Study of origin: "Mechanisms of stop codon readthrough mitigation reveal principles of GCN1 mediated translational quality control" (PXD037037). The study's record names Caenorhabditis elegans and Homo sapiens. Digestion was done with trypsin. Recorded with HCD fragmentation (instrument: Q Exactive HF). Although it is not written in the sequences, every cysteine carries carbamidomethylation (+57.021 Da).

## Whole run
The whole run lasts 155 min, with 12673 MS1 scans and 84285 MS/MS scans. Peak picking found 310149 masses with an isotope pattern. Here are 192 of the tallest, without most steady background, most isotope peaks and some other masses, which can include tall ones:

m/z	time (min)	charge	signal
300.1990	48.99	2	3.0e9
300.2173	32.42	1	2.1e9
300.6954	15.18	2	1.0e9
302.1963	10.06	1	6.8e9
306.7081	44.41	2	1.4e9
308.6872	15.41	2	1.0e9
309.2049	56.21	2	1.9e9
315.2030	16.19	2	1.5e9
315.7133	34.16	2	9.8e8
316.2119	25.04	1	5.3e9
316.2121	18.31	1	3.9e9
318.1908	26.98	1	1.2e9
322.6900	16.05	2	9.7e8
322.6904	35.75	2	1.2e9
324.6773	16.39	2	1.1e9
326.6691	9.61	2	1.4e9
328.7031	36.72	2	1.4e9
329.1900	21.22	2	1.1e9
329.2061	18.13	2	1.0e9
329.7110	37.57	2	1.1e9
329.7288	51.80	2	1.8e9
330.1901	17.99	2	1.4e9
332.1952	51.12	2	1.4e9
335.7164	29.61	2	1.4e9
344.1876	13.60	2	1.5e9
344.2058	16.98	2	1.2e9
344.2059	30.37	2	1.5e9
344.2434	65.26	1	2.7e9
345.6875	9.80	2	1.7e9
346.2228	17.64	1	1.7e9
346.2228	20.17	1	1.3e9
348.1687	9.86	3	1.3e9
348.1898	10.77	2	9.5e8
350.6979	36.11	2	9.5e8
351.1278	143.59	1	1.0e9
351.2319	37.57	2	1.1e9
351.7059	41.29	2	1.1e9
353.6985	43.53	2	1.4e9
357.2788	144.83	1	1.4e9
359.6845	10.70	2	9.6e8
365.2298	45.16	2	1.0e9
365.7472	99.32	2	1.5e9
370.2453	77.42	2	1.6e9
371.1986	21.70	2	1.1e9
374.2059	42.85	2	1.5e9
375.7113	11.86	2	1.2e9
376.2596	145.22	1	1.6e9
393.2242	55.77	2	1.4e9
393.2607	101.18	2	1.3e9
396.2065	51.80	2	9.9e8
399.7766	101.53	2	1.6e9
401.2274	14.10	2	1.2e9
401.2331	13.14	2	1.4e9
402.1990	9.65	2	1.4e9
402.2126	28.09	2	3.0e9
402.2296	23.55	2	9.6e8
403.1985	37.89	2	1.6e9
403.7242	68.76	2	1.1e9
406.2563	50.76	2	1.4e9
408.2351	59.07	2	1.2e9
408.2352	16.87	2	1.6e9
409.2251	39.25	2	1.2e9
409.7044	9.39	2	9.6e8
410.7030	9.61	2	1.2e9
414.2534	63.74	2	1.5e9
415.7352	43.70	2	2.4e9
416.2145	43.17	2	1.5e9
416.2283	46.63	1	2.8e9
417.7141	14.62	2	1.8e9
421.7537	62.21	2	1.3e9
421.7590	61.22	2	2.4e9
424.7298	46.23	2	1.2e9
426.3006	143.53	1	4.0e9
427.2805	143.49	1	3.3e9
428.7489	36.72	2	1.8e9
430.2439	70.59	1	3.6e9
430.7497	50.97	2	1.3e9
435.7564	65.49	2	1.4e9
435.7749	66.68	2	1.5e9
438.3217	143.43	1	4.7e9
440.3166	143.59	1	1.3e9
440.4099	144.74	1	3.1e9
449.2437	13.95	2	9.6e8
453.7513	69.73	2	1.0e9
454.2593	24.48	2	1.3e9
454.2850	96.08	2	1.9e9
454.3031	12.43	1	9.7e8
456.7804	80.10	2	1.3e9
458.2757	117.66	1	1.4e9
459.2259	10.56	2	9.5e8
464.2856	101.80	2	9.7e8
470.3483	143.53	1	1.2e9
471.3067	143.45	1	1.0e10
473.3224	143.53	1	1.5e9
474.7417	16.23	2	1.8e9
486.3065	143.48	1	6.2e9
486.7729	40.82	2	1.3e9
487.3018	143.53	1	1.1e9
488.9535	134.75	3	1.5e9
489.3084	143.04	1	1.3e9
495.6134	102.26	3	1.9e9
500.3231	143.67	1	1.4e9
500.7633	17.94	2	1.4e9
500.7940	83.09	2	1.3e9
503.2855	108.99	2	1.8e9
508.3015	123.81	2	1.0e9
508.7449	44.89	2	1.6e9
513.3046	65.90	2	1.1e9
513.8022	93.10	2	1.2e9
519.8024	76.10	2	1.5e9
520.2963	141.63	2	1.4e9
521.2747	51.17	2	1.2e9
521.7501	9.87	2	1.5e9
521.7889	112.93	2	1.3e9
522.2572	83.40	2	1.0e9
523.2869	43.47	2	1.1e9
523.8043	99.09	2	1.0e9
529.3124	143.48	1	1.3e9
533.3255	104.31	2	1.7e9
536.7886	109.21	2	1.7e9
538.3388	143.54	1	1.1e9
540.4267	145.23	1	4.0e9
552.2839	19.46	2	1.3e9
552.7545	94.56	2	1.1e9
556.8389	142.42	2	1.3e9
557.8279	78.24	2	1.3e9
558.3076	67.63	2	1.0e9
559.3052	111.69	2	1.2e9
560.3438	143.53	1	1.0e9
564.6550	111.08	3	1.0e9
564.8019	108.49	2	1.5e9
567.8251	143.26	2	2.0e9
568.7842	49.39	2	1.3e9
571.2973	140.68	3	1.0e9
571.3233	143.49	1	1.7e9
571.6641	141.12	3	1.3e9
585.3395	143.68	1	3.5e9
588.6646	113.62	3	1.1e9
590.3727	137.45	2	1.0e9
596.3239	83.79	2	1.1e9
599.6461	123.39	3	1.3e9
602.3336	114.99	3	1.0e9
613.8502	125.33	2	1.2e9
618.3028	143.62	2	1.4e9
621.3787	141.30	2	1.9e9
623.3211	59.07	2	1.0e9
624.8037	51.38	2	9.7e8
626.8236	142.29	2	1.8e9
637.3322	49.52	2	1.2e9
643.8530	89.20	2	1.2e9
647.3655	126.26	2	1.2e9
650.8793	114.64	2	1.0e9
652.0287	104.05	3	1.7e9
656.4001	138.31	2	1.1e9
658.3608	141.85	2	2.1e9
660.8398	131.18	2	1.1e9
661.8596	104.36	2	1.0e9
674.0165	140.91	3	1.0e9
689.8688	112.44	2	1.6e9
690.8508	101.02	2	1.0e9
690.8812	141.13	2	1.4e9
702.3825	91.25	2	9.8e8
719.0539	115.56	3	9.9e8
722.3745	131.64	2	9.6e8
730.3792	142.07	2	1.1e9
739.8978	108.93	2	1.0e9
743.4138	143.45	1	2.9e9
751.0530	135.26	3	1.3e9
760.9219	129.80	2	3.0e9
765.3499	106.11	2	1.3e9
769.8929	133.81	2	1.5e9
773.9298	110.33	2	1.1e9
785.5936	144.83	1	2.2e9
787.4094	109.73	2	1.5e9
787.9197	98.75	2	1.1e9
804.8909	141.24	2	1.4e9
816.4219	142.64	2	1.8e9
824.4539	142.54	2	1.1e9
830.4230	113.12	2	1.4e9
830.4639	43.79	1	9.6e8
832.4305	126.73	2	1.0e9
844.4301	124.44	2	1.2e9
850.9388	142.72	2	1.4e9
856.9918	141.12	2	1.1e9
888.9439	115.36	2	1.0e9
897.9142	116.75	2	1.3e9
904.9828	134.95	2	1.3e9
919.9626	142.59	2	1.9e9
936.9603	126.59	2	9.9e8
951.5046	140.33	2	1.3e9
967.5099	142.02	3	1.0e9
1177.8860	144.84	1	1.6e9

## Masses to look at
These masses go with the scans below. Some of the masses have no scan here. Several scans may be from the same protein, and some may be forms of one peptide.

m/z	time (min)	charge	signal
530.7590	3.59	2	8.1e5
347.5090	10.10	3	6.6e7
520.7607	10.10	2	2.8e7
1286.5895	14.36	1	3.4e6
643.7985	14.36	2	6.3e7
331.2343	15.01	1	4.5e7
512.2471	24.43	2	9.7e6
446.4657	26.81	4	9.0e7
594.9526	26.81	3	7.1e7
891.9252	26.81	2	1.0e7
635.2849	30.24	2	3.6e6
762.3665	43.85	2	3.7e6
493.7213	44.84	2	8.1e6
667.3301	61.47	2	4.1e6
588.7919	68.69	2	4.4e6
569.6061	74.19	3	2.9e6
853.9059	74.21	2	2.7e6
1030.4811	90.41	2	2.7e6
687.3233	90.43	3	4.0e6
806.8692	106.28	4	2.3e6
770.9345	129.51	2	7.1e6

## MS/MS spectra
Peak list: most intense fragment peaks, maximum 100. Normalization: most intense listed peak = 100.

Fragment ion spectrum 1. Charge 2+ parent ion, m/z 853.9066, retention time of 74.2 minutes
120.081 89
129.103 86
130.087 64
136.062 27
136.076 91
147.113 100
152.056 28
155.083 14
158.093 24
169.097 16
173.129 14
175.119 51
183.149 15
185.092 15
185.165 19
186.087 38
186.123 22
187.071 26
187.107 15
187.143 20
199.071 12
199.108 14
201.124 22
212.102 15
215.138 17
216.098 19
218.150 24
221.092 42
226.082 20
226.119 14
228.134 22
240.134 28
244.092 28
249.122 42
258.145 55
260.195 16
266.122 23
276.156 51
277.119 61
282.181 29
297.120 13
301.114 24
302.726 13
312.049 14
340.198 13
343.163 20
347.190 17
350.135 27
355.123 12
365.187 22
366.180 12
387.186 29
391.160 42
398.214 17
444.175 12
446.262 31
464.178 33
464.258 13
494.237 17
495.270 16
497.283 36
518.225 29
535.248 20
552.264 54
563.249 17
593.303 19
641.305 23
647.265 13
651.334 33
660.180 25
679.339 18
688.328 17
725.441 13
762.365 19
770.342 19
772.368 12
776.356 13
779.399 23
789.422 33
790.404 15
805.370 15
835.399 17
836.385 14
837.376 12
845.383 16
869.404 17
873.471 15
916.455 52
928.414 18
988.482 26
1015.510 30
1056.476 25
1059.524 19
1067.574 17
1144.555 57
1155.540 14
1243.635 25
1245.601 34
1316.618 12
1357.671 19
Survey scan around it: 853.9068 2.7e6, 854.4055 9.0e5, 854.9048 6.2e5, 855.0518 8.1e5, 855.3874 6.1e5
Call: YGENVEVHQVFEEK
Confidence: 99%
Protein: Pyr_redox_2 domain-containing protein (wah-1, Q9U229)
Fragment matches: 147.113 is y1 | 276.156 is y2 | 552.264 is y4 | 651.334 is y5 | 779.399 is y6 | 916.455 is y7 | 1015.510 is y8 | 1144.555 is y9 | 1243.635 is y10 | 1357.671 is y11 | 679.339 is y11 2+ | 772.368 is y13 2+ | 221.092 is b2 | 350.135 is b3 | 464.178 is b4 | 563.249 is b5 | 928.414 is b8 | 1056.476 is b9 | 1155.540 is b10 | 129.103 is y1-H2O | 130.087 is y1-NH3 | 258.145 is y2-H2O | 387.186 is y3-H2O | 535.248 is y4-NH3 | 762.365 is y6-NH3 | 845.383 is prec-NH3 2+ | 301.114 is int. GEN | 343.163 is int. ENV | 366.180 is int. EVH | 494.237 is int. EVHQ | 120.081 is imm. F | 136.076 is imm. Y

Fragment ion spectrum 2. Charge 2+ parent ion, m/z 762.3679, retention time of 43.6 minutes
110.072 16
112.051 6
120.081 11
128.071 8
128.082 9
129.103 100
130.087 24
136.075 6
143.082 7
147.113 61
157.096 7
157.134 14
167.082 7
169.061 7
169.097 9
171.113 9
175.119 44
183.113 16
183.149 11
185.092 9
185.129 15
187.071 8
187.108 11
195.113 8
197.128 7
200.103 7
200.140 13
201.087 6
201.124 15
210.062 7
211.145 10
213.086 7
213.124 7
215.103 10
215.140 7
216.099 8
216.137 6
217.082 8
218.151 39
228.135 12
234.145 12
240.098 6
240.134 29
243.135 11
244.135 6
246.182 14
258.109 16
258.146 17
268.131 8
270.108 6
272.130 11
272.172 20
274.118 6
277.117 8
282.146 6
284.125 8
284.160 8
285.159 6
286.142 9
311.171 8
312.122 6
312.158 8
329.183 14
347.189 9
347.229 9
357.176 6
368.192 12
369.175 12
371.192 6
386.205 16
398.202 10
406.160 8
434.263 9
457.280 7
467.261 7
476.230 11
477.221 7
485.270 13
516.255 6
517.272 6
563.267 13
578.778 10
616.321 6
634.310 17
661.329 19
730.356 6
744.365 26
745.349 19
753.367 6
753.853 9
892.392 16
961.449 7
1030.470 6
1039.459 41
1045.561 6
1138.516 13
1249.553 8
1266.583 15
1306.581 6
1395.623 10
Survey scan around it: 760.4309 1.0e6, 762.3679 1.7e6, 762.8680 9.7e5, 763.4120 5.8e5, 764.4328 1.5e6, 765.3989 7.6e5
Call: KEQVFEEASEEAK
Confidence: 99%
Protein: Pyr_redox_2 domain-containing protein (wah-1, Q9U229)
Fragment matches: 147.113 is y1 | 218.151 is y2 | 347.189 is y3 | 476.230 is y4 | 563.267 is y5 | 634.310 is y6 | 892.392 is y8 | 1039.459 is y9 | 1138.516 is y10 | 1266.583 is y11 | 1395.623 is y12 | 258.146 is b2 | 386.205 is b3 | 485.270 is b4 | 961.449 is b8 | 1306.581 is b11 | 129.103 is y1-H2O | 130.087 is y1-NH3 | 200.140 is y2-H2O | 201.124 is y2-NH3 | 329.183 is y3-H2O | 745.349 is y7-H2O | 1249.553 is y11-NH3 | 240.134 is b2-H2O | 368.192 is b3-H2O | 369.175 is b3-NH3 | 467.261 is b4-H2O | 744.365 is b6-NH3 | 1030.470 is b9-H2O | 457.280 is a4 | 753.367 is prec-H2O 2+ | 753.853 is prec-NH3 2+ | 201.087 is int. EA | 217.082 is int. SE | 228.135 is int. QV | 240.098 is int. EQ-H2O | 258.109 is int. EQ | 277.117 is int. FE | 357.176 is int. EQV | 406.160 is int. FEE | 120.081 is imm. F

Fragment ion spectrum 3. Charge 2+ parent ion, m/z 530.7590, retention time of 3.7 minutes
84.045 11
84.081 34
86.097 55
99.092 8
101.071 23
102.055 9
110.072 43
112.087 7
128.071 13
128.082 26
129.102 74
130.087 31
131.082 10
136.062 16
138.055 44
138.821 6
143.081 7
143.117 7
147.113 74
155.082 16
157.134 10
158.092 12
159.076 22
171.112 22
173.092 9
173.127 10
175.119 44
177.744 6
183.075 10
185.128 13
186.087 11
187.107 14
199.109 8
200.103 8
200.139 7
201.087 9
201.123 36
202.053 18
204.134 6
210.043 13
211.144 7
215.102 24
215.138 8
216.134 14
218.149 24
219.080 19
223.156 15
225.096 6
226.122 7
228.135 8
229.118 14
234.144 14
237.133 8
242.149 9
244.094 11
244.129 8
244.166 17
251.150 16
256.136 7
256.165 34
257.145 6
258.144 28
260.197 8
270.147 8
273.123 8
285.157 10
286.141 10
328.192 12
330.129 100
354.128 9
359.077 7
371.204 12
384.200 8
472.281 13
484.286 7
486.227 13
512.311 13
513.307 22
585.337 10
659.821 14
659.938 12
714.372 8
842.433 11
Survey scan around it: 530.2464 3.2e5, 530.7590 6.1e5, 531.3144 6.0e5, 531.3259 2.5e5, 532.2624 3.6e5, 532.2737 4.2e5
Call: AM(+15.99)QETIHSK
Confidence: 99%
Protein: Cytochrome P450 (cyp-25a2, Q27476)
Fragment matches: 147.113 is y1 | 234.144 is y2 | 371.204 is y3 | 484.286 is y4 | 585.337 is y5 | 714.372 is y6 | 842.433 is y7 | 219.080 is b2 | 129.102 is y1-H2O | 130.087 is y1-NH3 | 216.134 is y2-H2O | 486.227 is y8-H2O 2+ | 155.082 is b2-CH4SO | 84.045 is imm. E-H2O | 84.081 is imm. K-NH3 | 86.097 is imm. L/I | 101.071 is imm. Q | 102.055 is imm. E | 110.072 is imm. H

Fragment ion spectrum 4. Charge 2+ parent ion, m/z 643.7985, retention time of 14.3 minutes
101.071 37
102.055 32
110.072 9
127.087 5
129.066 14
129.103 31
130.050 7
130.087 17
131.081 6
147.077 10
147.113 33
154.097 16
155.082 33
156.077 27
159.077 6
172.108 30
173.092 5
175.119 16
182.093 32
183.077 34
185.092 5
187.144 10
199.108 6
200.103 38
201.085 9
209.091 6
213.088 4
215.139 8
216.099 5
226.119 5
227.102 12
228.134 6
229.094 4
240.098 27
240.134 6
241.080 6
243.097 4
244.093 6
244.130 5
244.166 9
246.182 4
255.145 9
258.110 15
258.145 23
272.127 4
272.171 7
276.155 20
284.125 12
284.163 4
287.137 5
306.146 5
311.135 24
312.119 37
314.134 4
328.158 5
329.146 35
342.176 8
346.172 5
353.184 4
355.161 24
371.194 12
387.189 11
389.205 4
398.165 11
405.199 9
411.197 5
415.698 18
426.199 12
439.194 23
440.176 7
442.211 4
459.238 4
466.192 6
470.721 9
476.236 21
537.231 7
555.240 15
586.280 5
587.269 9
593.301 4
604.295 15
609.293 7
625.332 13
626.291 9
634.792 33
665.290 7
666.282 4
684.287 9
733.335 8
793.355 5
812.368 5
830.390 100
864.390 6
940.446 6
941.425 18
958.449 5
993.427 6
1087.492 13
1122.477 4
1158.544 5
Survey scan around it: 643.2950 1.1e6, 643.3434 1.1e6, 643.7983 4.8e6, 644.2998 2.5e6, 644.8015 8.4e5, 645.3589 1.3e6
Call: QAEQPEQAEEK
Confidence: 99%
Protein: Pyr_redox_2 domain-containing protein (wah-1, Q9U229)
Fragment matches: 147.113 is y1 | 276.155 is y2 | 405.199 is y3 | 476.236 is y4 | 604.295 is y5 | 733.335 is y6 | 830.390 is y7 | 415.698 is y7 2+ | 958.449 is y8 | 1087.492 is y9 | 200.103 is b2 | 329.146 is b3 | 129.103 is y1-H2O | 130.087 is y1-NH3 | 258.145 is y2-H2O | 387.189 is y3-H2O | 586.280 is y5-H2O | 587.269 is y5-NH3 | 940.446 is y8-H2O | 941.425 is y8-NH3 | 470.721 is y8-H2O 2+ | 182.093 is b2-H2O | 183.077 is b2-NH3 | 311.135 is b3-H2O | 312.119 is b3-NH3 | 439.194 is b4-H2O | 440.176 is b4-NH3 | 537.231 is b5-NH3 | 665.290 is b6-H2O | 793.355 is b7-H2O | 864.390 is b8-H2O | 993.427 is b9-H2O | 1122.477 is b10-H2O | 101.071 is a1 | 172.108 is a2 | 634.792 is prec-H2O 2+ | 173.092 is int. AE-CO | 199.108 is int. PE-CO | 201.085 is int. AE | 209.091 is int. PE-H2O | 226.119 is int. QP | 227.102 is int. PE | 240.098 is int. EQ-H2O | 258.110 is int. EQ | 355.161 is int. EQP | 426.199 is int. AEQP | 555.240 is int. PEQAE | 684.287 is int. PEQAEE | 102.055 is imm. E

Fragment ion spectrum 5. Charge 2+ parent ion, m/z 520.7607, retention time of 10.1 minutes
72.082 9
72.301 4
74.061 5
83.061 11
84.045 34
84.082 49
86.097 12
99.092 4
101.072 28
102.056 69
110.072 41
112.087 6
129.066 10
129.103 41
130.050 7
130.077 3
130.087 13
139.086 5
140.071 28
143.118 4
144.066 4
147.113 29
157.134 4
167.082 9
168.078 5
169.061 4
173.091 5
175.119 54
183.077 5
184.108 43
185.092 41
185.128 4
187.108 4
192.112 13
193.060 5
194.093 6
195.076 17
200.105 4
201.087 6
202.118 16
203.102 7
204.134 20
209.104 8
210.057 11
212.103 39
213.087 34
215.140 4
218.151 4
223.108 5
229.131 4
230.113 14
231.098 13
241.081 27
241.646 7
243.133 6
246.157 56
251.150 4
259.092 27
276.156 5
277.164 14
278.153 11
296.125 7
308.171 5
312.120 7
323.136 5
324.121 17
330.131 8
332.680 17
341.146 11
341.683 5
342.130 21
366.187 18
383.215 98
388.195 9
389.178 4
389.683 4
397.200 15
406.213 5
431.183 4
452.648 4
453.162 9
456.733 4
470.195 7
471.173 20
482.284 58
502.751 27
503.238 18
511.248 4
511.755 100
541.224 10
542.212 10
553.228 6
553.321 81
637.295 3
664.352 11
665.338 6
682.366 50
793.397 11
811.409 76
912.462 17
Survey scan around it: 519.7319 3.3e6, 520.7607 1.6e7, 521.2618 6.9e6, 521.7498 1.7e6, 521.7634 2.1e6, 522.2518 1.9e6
Call: QTEEAVHAR
Confidence: 99%
Protein: Pyr_redox_2 domain-containing protein (wah-1, Q9U229)
Fragment matches: 175.119 is y1 | 246.157 is y2 | 383.215 is y3 | 482.284 is y4 | 241.646 is y4 2+ | 553.321 is y5 | 277.164 is y5 2+ | 682.366 is y6 | 341.683 is y6 2+ | 811.409 is y7 | 912.462 is y8 | 456.733 is y8 2+ | 230.113 is b2 | 229.131 is y2-NH3 | 366.187 is y3-NH3 | 664.352 is y6-H2O | 665.338 is y6-NH3 | 332.680 is y6-H2O 2+ | 793.397 is y7-H2O | 397.200 is y7-H2O 2+ | 212.103 is b2-H2O | 213.087 is b2-NH3 | 341.146 is b3-H2O | 342.130 is b3-NH3 | 470.195 is b4-H2O | 471.173 is b4-NH3 | 541.224 is b5-H2O | 542.212 is b5-NH3 | 389.178 is b7-H2O 2+ | 101.072 is a1 | 202.118 is a2 | 511.755 is prec-H2O 2+ | 173.091 is int. EA-CO | 183.077 is int. EA-H2O | 201.087 is int. EA | 203.102 is int. TE-CO | 209.104 is int. HA | 231.098 is int. TE | 241.081 is int. EE-H2O | 259.092 is int. EE | 308.171 is int. AVH | 312.120 is int. EEA-H2O | 330.131 is int. EEA | 72.082 is imm. V | 74.061 is imm. T | 84.045 is imm. E-H2O | 102.056 is imm. E | 110.072 is imm. H | 112.087 is imm. R-NH3

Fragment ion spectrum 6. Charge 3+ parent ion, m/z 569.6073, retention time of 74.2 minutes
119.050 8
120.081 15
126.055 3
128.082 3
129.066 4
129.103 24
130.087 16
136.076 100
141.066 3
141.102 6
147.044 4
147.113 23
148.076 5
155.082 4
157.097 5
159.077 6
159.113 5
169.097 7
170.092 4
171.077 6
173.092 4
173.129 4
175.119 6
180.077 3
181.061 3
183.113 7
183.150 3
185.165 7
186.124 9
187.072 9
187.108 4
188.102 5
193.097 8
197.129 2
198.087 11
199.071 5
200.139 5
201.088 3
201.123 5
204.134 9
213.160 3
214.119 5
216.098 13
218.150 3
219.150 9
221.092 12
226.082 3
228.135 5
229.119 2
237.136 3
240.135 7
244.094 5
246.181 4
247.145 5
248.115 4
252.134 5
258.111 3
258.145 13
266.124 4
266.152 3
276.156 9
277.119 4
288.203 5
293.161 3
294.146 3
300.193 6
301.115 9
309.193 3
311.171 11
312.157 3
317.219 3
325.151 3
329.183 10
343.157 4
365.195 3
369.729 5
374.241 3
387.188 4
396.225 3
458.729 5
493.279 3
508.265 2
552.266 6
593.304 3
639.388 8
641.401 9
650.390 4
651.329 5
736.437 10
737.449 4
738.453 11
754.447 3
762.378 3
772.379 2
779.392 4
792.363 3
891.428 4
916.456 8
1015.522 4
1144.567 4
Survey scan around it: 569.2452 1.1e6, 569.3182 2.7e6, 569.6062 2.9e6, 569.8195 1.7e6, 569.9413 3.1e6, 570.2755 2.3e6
The same neutral mass as scan 1, in a different charge state and at about the same time. The peaks in common include scan 1's y2, y4, y5, y6, y7, y8, y9 and y13 2+.
Call: YGENVEVHQVFEEK
Confidence: 99%
Protein: Pyr_redox_2 domain-containing protein (wah-1, Q9U229)
Fragment matches: 147.113 is y1 | 276.156 is y2 | 552.266 is y4 | 651.329 is y5 | 779.392 is y6 | 916.456 is y7 | 458.729 is y7 2+ | 1015.522 is y8 | 508.265 is y8 2+ | 1144.567 is y9 | 772.379 is y13 2+ | 221.092 is b2 | 129.103 is y1-H2O | 130.087 is y1-NH3 | 258.145 is y2-H2O | 387.188 is y3-H2O | 762.378 is y6-NH3 | 193.097 is a2 | 301.115 is int. GEN | 365.195 is int. VHQ | 120.081 is imm. F | 136.076 is imm. Y

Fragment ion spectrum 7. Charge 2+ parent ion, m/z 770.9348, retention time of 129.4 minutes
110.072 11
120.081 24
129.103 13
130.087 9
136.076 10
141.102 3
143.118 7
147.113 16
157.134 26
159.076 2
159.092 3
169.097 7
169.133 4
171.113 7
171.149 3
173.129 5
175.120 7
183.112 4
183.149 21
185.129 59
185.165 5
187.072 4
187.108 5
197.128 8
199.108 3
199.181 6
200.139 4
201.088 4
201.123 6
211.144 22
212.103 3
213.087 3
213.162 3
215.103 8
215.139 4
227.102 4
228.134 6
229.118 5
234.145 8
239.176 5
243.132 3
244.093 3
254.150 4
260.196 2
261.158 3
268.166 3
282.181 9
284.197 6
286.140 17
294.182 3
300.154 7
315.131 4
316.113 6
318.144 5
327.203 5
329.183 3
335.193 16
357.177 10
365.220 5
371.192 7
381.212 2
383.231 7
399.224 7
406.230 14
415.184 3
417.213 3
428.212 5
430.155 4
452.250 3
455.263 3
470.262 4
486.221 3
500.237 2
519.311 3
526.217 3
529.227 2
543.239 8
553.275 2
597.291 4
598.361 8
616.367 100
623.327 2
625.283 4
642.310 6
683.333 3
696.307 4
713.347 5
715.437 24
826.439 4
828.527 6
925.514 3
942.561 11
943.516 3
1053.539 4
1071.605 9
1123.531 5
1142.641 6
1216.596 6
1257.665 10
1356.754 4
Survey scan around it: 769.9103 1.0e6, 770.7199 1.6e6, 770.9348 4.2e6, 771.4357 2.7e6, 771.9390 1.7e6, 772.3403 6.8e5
Call: IAVDAENLVPLATSK
Confidence: 99%
Protein: Uncharacterized protein C06E1.9 (C06E1.9, P34304)
Fragment matches: 147.113 is y1 | 234.145 is y2 | 335.193 is y3 | 406.230 is y4 | 519.311 is y5 | 616.367 is y6 | 715.437 is y7 | 828.527 is y8 | 942.561 is y9 | 1071.605 is y10 | 1142.641 is y11 | 1257.665 is y12 | 185.129 is b2 | 284.197 is b3 | 399.224 is b4 | 470.262 is b5 | 713.347 is b7 | 826.439 is b8 | 129.103 is y1-H2O | 130.087 is y1-NH3 | 598.361 is y6-H2O | 381.212 is b4-H2O | 452.250 is b5-H2O | 157.134 is a2 | 143.118 is int. AV-CO | 159.076 is int. DA-CO | 169.133 is int. VP-CO | 171.113 is int. AV | 183.149 is int. PL-CO | 185.165 is int. LV-CO | 187.072 is int. DA | 187.108 is int. VD-CO | 197.128 is int. VP | 200.139 is int. NL-CO | 201.088 is int. AE | 211.144 is int. PL | 213.162 is int. LV | 215.103 is int. VD | 228.134 is int. NL | 244.093 is int. EN | 282.181 is int. PLA | 286.140 is int. AVD | 315.131 is int. AEN | 316.113 is int. DAE | 327.203 is int. NLV | 357.177 is int. ENL | 383.231 is int. PLAT | 415.184 is int. VDAE | 428.212 is int. AENL | 430.155 is int. DAEN

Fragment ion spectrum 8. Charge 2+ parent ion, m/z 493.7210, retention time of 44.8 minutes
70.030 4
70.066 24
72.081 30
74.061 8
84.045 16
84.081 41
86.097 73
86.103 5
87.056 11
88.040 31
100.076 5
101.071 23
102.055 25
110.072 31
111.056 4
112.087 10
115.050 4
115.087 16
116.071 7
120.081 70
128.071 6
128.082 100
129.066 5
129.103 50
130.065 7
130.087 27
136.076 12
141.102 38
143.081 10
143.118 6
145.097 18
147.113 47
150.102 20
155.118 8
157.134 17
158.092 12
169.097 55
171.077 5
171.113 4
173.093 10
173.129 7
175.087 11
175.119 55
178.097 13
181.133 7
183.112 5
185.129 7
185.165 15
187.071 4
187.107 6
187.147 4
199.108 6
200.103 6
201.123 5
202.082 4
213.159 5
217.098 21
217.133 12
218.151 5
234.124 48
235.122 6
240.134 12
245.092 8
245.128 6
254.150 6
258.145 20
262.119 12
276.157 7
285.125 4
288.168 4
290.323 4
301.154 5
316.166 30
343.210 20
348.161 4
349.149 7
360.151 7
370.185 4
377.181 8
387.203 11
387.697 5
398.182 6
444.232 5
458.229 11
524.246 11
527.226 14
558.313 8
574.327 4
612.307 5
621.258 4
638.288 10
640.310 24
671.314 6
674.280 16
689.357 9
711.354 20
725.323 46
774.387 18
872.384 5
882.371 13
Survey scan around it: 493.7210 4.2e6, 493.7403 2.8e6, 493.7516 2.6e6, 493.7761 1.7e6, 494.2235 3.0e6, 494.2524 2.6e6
Call: NFSNFSDR
Confidence: 99%
Protein: Cytochrome P450 (cyp-25a2, Q27476)
Fragment matches: 175.119 is y1 | 377.181 is y3 | 524.246 is y4 | 638.288 is y5 | 725.323 is y6 | 872.384 is y7 | 262.119 is b2 | 349.149 is b3 | 158.092 is y1-NH3 | 360.151 is y3-NH3 | 621.258 is y5-NH3 | 245.092 is b2-NH3 | 87.056 is a1 | 234.124 is a2 | 88.040 is imm. D | 112.087 is imm. R-NH3 | 120.081 is imm. F

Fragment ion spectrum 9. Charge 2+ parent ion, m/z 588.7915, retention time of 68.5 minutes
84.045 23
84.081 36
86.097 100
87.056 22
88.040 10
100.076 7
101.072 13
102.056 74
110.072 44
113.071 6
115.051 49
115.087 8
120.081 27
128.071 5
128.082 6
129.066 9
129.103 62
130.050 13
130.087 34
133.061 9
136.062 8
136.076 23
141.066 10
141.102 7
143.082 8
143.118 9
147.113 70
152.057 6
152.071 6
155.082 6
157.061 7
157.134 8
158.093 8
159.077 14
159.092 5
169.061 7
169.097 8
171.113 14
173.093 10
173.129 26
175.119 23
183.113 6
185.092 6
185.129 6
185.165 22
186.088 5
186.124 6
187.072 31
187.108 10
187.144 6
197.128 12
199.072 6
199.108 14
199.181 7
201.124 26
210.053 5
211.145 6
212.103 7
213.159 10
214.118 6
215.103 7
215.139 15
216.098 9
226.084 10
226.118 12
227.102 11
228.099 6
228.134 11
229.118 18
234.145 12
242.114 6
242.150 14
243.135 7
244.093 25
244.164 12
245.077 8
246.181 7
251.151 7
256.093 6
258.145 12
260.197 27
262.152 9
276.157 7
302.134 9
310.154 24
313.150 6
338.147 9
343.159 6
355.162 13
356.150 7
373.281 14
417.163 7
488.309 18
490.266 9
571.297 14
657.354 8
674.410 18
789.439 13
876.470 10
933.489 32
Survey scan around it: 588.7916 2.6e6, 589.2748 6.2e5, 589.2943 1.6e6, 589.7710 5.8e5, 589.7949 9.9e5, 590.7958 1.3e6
Call: GGEGSDSVDLLK
Confidence: 99%
Protein: Cytochrome P450 (cyp-25a2, Q27476)
Fragment matches: 147.113 is y1 | 260.197 is y2 | 373.281 is y3 | 488.309 is y4 | 674.410 is y6 | 789.439 is y7 | 876.470 is y8 | 933.489 is y9 | 115.051 is b2 | 244.093 is b3 | 129.103 is y1-H2O | 130.087 is y1-NH3 | 226.084 is b3-H2O | 87.056 is a2 | 216.098 is a3 | 302.134 is int. DSV | 417.163 is int. DSVD | 84.045 is imm. E-H2O | 84.081 is imm. K-NH3 | 86.097 is imm. L/I | 88.040 is imm. D | 102.056 is imm. E

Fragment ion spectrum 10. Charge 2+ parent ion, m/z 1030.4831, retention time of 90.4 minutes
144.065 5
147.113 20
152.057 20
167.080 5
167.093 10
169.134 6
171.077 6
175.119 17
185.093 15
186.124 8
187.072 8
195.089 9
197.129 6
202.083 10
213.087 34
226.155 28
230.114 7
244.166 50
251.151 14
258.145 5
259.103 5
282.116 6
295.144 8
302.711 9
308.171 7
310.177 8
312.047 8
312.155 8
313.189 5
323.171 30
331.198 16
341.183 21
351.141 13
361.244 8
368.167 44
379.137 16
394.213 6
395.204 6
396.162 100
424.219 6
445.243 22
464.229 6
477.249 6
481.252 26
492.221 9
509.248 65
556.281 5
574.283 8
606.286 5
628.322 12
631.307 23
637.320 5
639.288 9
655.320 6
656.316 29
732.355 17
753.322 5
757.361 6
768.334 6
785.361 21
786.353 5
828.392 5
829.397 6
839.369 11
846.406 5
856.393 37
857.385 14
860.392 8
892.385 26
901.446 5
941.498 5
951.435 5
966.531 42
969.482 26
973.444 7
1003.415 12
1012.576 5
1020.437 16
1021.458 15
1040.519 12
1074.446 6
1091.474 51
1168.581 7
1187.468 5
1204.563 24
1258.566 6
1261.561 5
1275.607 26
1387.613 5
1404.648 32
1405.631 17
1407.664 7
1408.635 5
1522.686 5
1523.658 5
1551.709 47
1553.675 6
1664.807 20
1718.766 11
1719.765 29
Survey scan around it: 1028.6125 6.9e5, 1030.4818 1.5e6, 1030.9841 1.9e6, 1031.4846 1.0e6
Call: NSGHLFEAIAQCTGENSPK
Confidence: 99%
Protein: Glutaredoxin domain-containing protein (glrx-21, Q9N4P2)
Fragment matches: 147.113 is y1 | 244.166 is y2 | 331.198 is y3 | 445.243 is y4 | 574.283 is y5 | 631.307 is y6 | 732.355 is y7 | 892.385 is y8 | 1020.437 is y9 | 1091.474 is y10 | 1204.563 is y11 | 1275.607 is y12 | 1404.648 is y13 | 1551.709 is y14 | 1664.807 is y15 | 901.446 is y16 2+ | 973.444 is y18 2+ | 202.083 is b2 | 259.103 is b3 | 396.162 is b4 | 509.248 is b5 | 656.316 is b6 | 785.361 is b7 | 856.393 is b8 | 969.482 is b9 | 1040.519 is b10 | 1168.581 is b11 | 226.155 is y2-H2O | 313.189 is y3-H2O | 556.281 is y5-H2O | 1003.415 is y9-NH3 | 1074.446 is y10-NH3 | 1258.566 is y12-NH3 | 1387.613 is y13-NH3 | 379.137 is b4-NH3 | 492.221 is b5-NH3 | 639.288 is b6-NH3 | 768.334 is b7-NH3 | 839.369 is b8-NH3 | 368.167 is a4 | 481.252 is a5 | 628.322 is a6 | 757.361 is a7 | 167.093 is int. GH-CO | 185.093 is int. SP | 187.072 is int. GE | 195.089 is int. GH | 251.151 is int. HL | 308.171 is int. GHL | 395.204 is int. SGHL

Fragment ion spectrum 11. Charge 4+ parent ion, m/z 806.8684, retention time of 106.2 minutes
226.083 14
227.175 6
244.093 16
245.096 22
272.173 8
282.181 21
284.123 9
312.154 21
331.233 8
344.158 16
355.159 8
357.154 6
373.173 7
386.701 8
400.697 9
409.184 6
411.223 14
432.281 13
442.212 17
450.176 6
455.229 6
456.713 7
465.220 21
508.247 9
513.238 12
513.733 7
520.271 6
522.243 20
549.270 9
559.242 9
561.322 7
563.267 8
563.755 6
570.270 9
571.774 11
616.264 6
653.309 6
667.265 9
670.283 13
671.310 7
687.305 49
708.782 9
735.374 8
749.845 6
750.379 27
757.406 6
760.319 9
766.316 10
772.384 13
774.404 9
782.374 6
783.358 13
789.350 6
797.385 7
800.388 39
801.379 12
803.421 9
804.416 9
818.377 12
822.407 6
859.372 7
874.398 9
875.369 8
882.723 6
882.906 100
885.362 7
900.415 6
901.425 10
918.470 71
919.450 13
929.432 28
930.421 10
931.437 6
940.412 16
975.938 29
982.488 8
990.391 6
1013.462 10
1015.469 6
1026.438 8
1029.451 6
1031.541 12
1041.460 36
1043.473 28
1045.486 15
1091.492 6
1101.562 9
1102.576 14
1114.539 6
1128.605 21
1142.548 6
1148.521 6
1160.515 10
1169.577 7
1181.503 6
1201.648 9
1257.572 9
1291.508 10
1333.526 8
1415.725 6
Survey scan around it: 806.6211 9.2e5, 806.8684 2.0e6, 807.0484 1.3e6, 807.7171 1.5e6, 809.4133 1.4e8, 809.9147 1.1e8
Call: QSRDEAIENVMADPNNYRDDDDVETLAK at M+1
Confidence: 90%
Protein: Protein lilliputian (spat-2, A0A1I6CM95)
Fragment matches: 331.233 is y3 | 432.281 is y4 | 561.322 is y5 | 882.906 is y15 2+ | 940.412 is y16 2+ | 975.938 is y17 2+ | 1041.460 is y18 2+ | 616.264 is b5 | 687.305 is b6 | 344.158 is b6 2+ | 800.388 is b7 | 400.697 is b7 2+ | 929.432 is b8 | 465.220 is b8 2+ | 1043.473 is b9 | 522.243 is b9 2+ | 1142.548 is b10 | 571.774 is b10 2+ | 1026.438 is b27 3+ | 757.406 is y7-H2O | 874.398 is y15-NH3 2+ | 670.283 is b6-NH3 | 782.374 is b7-H2O | 783.358 is b7-NH3 | 456.713 is b8-NH3 2+ | 513.238 is b9-H2O 2+ | 513.733 is b9-NH3 2+ | 563.267 is b10-NH3 2+ | 1114.539 is a10 | 226.083 is int. EN-H2O | 244.093 is int. EN | 284.123 is int. ADP

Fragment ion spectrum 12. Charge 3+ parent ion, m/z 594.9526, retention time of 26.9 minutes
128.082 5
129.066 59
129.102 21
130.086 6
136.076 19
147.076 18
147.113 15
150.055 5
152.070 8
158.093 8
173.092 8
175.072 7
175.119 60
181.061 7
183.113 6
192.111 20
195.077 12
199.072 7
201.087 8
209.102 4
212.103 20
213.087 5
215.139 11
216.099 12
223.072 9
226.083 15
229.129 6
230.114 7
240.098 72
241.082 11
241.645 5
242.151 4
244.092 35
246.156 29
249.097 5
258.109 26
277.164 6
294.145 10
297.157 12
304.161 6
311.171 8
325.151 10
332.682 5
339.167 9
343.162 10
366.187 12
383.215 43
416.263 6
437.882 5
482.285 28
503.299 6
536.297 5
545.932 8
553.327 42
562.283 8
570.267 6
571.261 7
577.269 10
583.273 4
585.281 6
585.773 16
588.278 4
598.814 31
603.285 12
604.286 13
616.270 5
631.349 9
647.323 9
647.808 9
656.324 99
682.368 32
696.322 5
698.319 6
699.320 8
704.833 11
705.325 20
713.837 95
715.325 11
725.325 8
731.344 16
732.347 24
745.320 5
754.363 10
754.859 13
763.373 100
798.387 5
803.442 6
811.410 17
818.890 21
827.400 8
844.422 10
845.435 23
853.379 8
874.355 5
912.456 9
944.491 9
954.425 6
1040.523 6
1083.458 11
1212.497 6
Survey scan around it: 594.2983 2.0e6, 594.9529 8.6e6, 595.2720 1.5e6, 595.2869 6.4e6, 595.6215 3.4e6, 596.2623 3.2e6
Compared with scan 5, the neutral mass is about 742.33 Da heavier. Recurring here: that scan's y3, y4, y4 2+, y5, y5 2+, y6, y7 and y8.
Call: EQVDDRQTEEAVHAR
Confidence: 99%
Protein: Pyr_redox_2 domain-containing protein (wah-1, Q9U229)
Fragment matches: 175.119 is y1 | 246.156 is y2 | 383.215 is y3 | 192.111 is y3 2+ | 482.285 is y4 | 241.645 is y4 2+ | 553.327 is y5 | 277.164 is y5 2+ | 682.368 is y6 | 811.410 is y7 | 912.456 is y8 | 1040.523 is y9 | 598.814 is y10 2+ | 656.324 is y11 2+ | 713.837 is y12 2+ | 763.373 is y13 2+ | 827.400 is y14 2+ | 258.109 is b2 | 158.093 is y1-NH3 | 229.129 is y2-NH3 | 366.187 is y3-NH3 | 536.297 is y5-NH3 | 332.682 is y6-H2O 2+ | 647.323 is y11-H2O 2+ | 647.808 is y11-NH3 2+ | 704.833 is y12-H2O 2+ | 705.325 is y12-NH3 2+ | 754.363 is y13-H2O 2+ | 754.859 is y13-NH3 2+ | 818.890 is y14-NH3 2+ | 240.098 is b2-H2O | 241.082 is b2-NH3 | 339.167 is b3-H2O | 725.325 is b6-H2O | 853.379 is b7-H2O | 954.425 is b8-H2O | 230.114 is a2 | 173.092 is int. EA-CO | 201.087 is int. EA | 209.102 is int. HA | 343.162 is int. QVD

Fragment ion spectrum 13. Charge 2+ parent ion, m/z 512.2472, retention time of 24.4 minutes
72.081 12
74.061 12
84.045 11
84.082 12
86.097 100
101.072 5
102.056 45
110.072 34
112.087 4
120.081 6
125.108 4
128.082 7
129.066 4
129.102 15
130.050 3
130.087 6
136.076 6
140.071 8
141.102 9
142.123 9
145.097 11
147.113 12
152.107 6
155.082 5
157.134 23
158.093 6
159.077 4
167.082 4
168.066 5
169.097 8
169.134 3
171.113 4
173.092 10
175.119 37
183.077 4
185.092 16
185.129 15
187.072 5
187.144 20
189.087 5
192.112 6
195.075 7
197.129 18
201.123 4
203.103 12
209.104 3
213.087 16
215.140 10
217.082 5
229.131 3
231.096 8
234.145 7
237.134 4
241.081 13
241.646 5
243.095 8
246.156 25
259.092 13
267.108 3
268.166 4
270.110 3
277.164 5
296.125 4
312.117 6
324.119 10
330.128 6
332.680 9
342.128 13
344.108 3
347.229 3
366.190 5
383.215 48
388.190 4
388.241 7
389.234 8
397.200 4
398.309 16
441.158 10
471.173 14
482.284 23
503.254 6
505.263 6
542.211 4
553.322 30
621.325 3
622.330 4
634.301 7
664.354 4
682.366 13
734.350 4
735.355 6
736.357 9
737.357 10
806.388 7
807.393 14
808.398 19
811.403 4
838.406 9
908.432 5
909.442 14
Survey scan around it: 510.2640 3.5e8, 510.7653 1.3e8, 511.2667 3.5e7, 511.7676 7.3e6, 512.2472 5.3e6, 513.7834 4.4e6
Compared with scan 5, this peptide measures about 17.03 Da lighter. The peaks in common include scan 5's y2, y3, y4, y4 2+, y5, y5 2+, y6 and y7. Shifted by that mass: that scan's b2 to 213.087.
Call: (-17.03)-QTEEAVHAR
Confidence: 99%
Protein: Pyr_redox_2 domain-containing protein (wah-1, Q9U229)
Fragment matches: 175.119 is y1 | 246.156 is y2 | 383.215 is y3 | 482.284 is y4 | 241.646 is y4 2+ | 553.322 is y5 | 277.164 is y5 2+ | 682.366 is y6 | 811.403 is y7 | 213.087 is b2 | 342.128 is b3 | 471.173 is b4 | 542.211 is b5 | 158.093 is y1-NH3 | 229.131 is y2-NH3 | 366.190 is y3-NH3 | 664.354 is y6-H2O | 332.680 is y6-H2O 2+ | 397.200 is y7-H2O 2+ | 195.075 is b2-H2O | 324.119 is b3-H2O | 84.045 is a1 | 185.092 is a2 | 312.117 is int. EEA-H2O | 330.128 is int. EEA | 72.081 is imm. V | 74.061 is imm. T | 101.072 is imm. Q | 102.056 is imm. E | 110.072 is imm. H | 112.087 is imm. R-NH3

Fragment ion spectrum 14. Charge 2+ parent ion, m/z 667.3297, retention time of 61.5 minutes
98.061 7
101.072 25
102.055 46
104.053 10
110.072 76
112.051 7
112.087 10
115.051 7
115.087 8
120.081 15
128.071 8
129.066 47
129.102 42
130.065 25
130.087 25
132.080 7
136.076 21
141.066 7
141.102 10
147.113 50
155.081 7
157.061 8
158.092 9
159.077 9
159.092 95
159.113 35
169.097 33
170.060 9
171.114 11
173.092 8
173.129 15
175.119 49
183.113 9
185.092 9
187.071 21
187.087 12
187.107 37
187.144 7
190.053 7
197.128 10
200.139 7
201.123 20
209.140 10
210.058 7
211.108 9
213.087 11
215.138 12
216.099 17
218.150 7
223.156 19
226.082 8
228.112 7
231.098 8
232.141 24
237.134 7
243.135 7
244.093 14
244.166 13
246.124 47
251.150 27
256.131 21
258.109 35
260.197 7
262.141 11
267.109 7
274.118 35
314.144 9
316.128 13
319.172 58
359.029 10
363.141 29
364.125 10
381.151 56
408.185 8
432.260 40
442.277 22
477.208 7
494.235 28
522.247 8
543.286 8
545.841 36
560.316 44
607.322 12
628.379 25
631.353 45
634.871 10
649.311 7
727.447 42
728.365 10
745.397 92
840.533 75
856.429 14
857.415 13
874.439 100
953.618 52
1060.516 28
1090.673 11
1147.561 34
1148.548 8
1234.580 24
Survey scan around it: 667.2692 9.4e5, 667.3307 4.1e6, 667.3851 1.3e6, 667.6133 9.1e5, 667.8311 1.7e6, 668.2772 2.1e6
Call: VSSWENAQISGR
Confidence: 99%
Protein: Pyr_redox_2 domain-containing protein (wah-1, Q9U229)
Fragment matches: 175.119 is y1 | 232.141 is y2 | 319.172 is y3 | 432.260 is y4 | 560.316 is y5 | 631.353 is y6 | 745.397 is y7 | 874.439 is y8 | 1060.516 is y9 | 1147.561 is y10 | 1234.580 is y11 | 187.107 is b2 | 158.092 is y1-NH3 | 543.286 is y5-NH3 | 728.365 is y7-NH3 | 856.429 is y8-H2O | 857.415 is y8-NH3 | 522.247 is y9-NH3 2+ | 169.097 is b2-H2O | 256.131 is b3-H2O | 159.113 is a2 | 314.144 is int. NAQ | 101.072 is imm. Q | 102.055 is imm. E | 112.087 is imm. R-NH3 | 159.092 is imm. W

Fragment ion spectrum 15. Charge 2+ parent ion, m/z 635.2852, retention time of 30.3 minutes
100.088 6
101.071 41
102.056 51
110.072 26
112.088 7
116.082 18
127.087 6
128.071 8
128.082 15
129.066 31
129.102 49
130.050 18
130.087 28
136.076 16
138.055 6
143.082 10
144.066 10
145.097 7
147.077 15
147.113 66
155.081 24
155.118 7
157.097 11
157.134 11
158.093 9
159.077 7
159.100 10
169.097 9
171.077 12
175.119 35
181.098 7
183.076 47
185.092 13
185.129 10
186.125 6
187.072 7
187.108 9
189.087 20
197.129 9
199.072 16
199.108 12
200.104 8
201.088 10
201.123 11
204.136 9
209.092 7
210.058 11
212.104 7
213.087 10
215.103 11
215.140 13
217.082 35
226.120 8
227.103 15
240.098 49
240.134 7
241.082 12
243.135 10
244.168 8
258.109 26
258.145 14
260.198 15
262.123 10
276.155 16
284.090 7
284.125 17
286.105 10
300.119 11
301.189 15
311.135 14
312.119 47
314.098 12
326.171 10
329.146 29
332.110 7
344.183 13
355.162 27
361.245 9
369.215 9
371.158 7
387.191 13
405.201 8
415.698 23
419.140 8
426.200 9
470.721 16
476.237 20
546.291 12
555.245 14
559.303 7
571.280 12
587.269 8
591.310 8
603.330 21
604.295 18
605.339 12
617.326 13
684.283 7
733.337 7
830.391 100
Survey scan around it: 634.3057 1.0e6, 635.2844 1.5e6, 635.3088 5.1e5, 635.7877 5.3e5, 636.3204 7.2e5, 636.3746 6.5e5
Against scan 4, this peptide measures about 17.03 Da lighter. The peaks in common include that scan's y1, y2, y3, y4, y5, y6, y7 and y7 2+. Moved by the same mass: scan 4's b2 to 183.076, b3 to 312.119.
Call: (-17.03)-QAEQPEQAEEK
Confidence: 99%
Protein: Pyr_redox_2 domain-containing protein (wah-1, Q9U229)
Fragment matches: 147.113 is y1 | 276.155 is y2 | 405.201 is y3 | 476.237 is y4 | 604.295 is y5 | 733.337 is y6 | 830.391 is y7 | 415.698 is y7 2+ | 183.076 is b2 | 312.119 is b3 | 129.102 is y1-H2O | 130.087 is y1-NH3 | 258.145 is y2-H2O | 387.191 is y3-H2O | 587.269 is y5-NH3 | 470.721 is y8-H2O 2+ | 155.081 is a2 | 284.125 is a3 | 311.135 is int. AEQ-H2O | 329.146 is int. AEQ | 355.162 is int. EQP | 426.200 is int. AEQP | 555.245 is int. PEQAE | 684.283 is int. PEQAEE | 101.071 is imm. Q | 102.056 is imm. E

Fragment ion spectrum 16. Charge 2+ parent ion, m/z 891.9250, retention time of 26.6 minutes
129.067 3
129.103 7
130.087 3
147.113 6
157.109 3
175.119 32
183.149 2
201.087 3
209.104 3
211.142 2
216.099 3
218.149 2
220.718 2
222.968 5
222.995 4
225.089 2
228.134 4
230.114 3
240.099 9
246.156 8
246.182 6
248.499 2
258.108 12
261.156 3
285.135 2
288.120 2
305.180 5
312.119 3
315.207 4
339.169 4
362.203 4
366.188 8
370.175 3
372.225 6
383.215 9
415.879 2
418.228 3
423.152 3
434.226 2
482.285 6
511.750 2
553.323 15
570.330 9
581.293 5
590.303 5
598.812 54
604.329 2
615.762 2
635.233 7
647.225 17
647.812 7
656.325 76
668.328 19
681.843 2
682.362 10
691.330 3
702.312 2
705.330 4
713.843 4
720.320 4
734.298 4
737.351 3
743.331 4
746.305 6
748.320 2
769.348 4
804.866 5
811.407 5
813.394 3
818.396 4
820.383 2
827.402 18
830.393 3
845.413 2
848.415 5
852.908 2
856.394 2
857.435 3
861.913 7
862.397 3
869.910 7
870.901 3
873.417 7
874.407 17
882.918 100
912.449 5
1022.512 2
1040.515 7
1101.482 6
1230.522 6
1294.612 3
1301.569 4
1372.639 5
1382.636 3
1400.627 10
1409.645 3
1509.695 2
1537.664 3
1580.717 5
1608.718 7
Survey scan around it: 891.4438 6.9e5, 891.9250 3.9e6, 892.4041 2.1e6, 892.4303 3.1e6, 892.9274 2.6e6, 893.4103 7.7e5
The same neutral mass as scan 12, at another charge and at about the same time. Shared peaks include scan 12's y6, y7, y8, y9, y10 2+, y11 2+, y12 2+ and y14 2+.
Call: EQVDDRQTEEAVHAR
Confidence: 99%
Protein: Pyr_redox_2 domain-containing protein (wah-1, Q9U229)
Fragment matches: 175.119 is y1 | 246.156 is y2 | 383.215 is y3 | 482.285 is y4 | 553.323 is y5 | 682.362 is y6 | 811.407 is y7 | 912.449 is y8 | 1040.515 is y9 | 598.812 is y10 2+ | 656.325 is y11 2+ | 713.843 is y12 2+ | 827.402 is y14 2+ | 258.108 is b2 | 743.331 is b6 | 1101.482 is b9 | 1230.522 is b10 | 615.762 is b10 2+ | 1301.569 is b11 | 1400.627 is b12 | 769.348 is b13 2+ | 1608.718 is b14 | 804.866 is b14 2+ | 157.109 is y1-H2O | 366.188 is y3-NH3 | 1022.512 is y9-H2O | 511.750 is y9-H2O 2+ | 590.303 is y10-NH3 2+ | 1294.612 is y11-NH3 | 647.812 is y11-NH3 2+ | 1409.645 is y12-NH3 | 705.330 is y12-NH3 2+ | 818.396 is y14-H2O 2+ | 240.099 is b2-H2O | 339.169 is b3-H2O | 1382.636 is b12-H2O | 230.114 is a2 | 1372.639 is a12 | 882.918 is prec-H2O 2+ | 201.087 is int. EA | 209.104 is int. HA | 228.134 is int. QV

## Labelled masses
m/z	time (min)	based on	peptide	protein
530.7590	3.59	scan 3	AM(+15.99)QETIHSK	cyp-25a2
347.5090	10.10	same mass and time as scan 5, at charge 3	QTEEAVHAR	wah-1
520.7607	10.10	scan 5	QTEEAVHAR	wah-1
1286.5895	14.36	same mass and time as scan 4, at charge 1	QAEQPEQAEEK	wah-1
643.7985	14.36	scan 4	QAEQPEQAEEK	wah-1
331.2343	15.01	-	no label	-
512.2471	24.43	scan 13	(-17.03)-QTEEAVHAR	wah-1
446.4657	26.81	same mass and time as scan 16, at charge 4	EQVDDRQTEEAVHAR	wah-1
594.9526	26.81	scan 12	EQVDDRQTEEAVHAR	wah-1
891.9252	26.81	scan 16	EQVDDRQTEEAVHAR	wah-1
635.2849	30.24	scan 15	(-17.03)-QAEQPEQAEEK	wah-1
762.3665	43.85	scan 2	KEQVFEEASEEAK	wah-1
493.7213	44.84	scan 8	NFSNFSDR	cyp-25a2
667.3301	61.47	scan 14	VSSWENAQISGR	wah-1
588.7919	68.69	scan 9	GGEGSDSVDLLK	cyp-25a2
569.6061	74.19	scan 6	YGENVEVHQVFEEK	wah-1
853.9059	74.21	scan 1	YGENVEVHQVFEEK	wah-1
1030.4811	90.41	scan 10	NSGHLFEAIAQCTGENSPK	glrx-21
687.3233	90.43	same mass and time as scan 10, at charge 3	NSGHLFEAIAQCTGENSPK	glrx-21
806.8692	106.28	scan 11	QSRDEAIENVMADPNNYRDDDDVETLAK at M+1	spat-2
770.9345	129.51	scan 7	IAVDAENLVPLATSK	C06E1.9

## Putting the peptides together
- Scans 1, 2, 4, 5, 6, 12, 13, 14, 15 and 16: 6 peptides of Pyr_redox_2 domain-containing protein (wah-1, Q9U229). These scans cover residues 156-166, 176-190, 374-386, 433-446 and 561-572 of its 700 residues.
- Scans 3, 8 and 9: 3 peptides of Cytochrome P450 (cyp-25a2, Q27476). These scans cover residues 103-110, 152-160 and 272-283 of its 502 residues.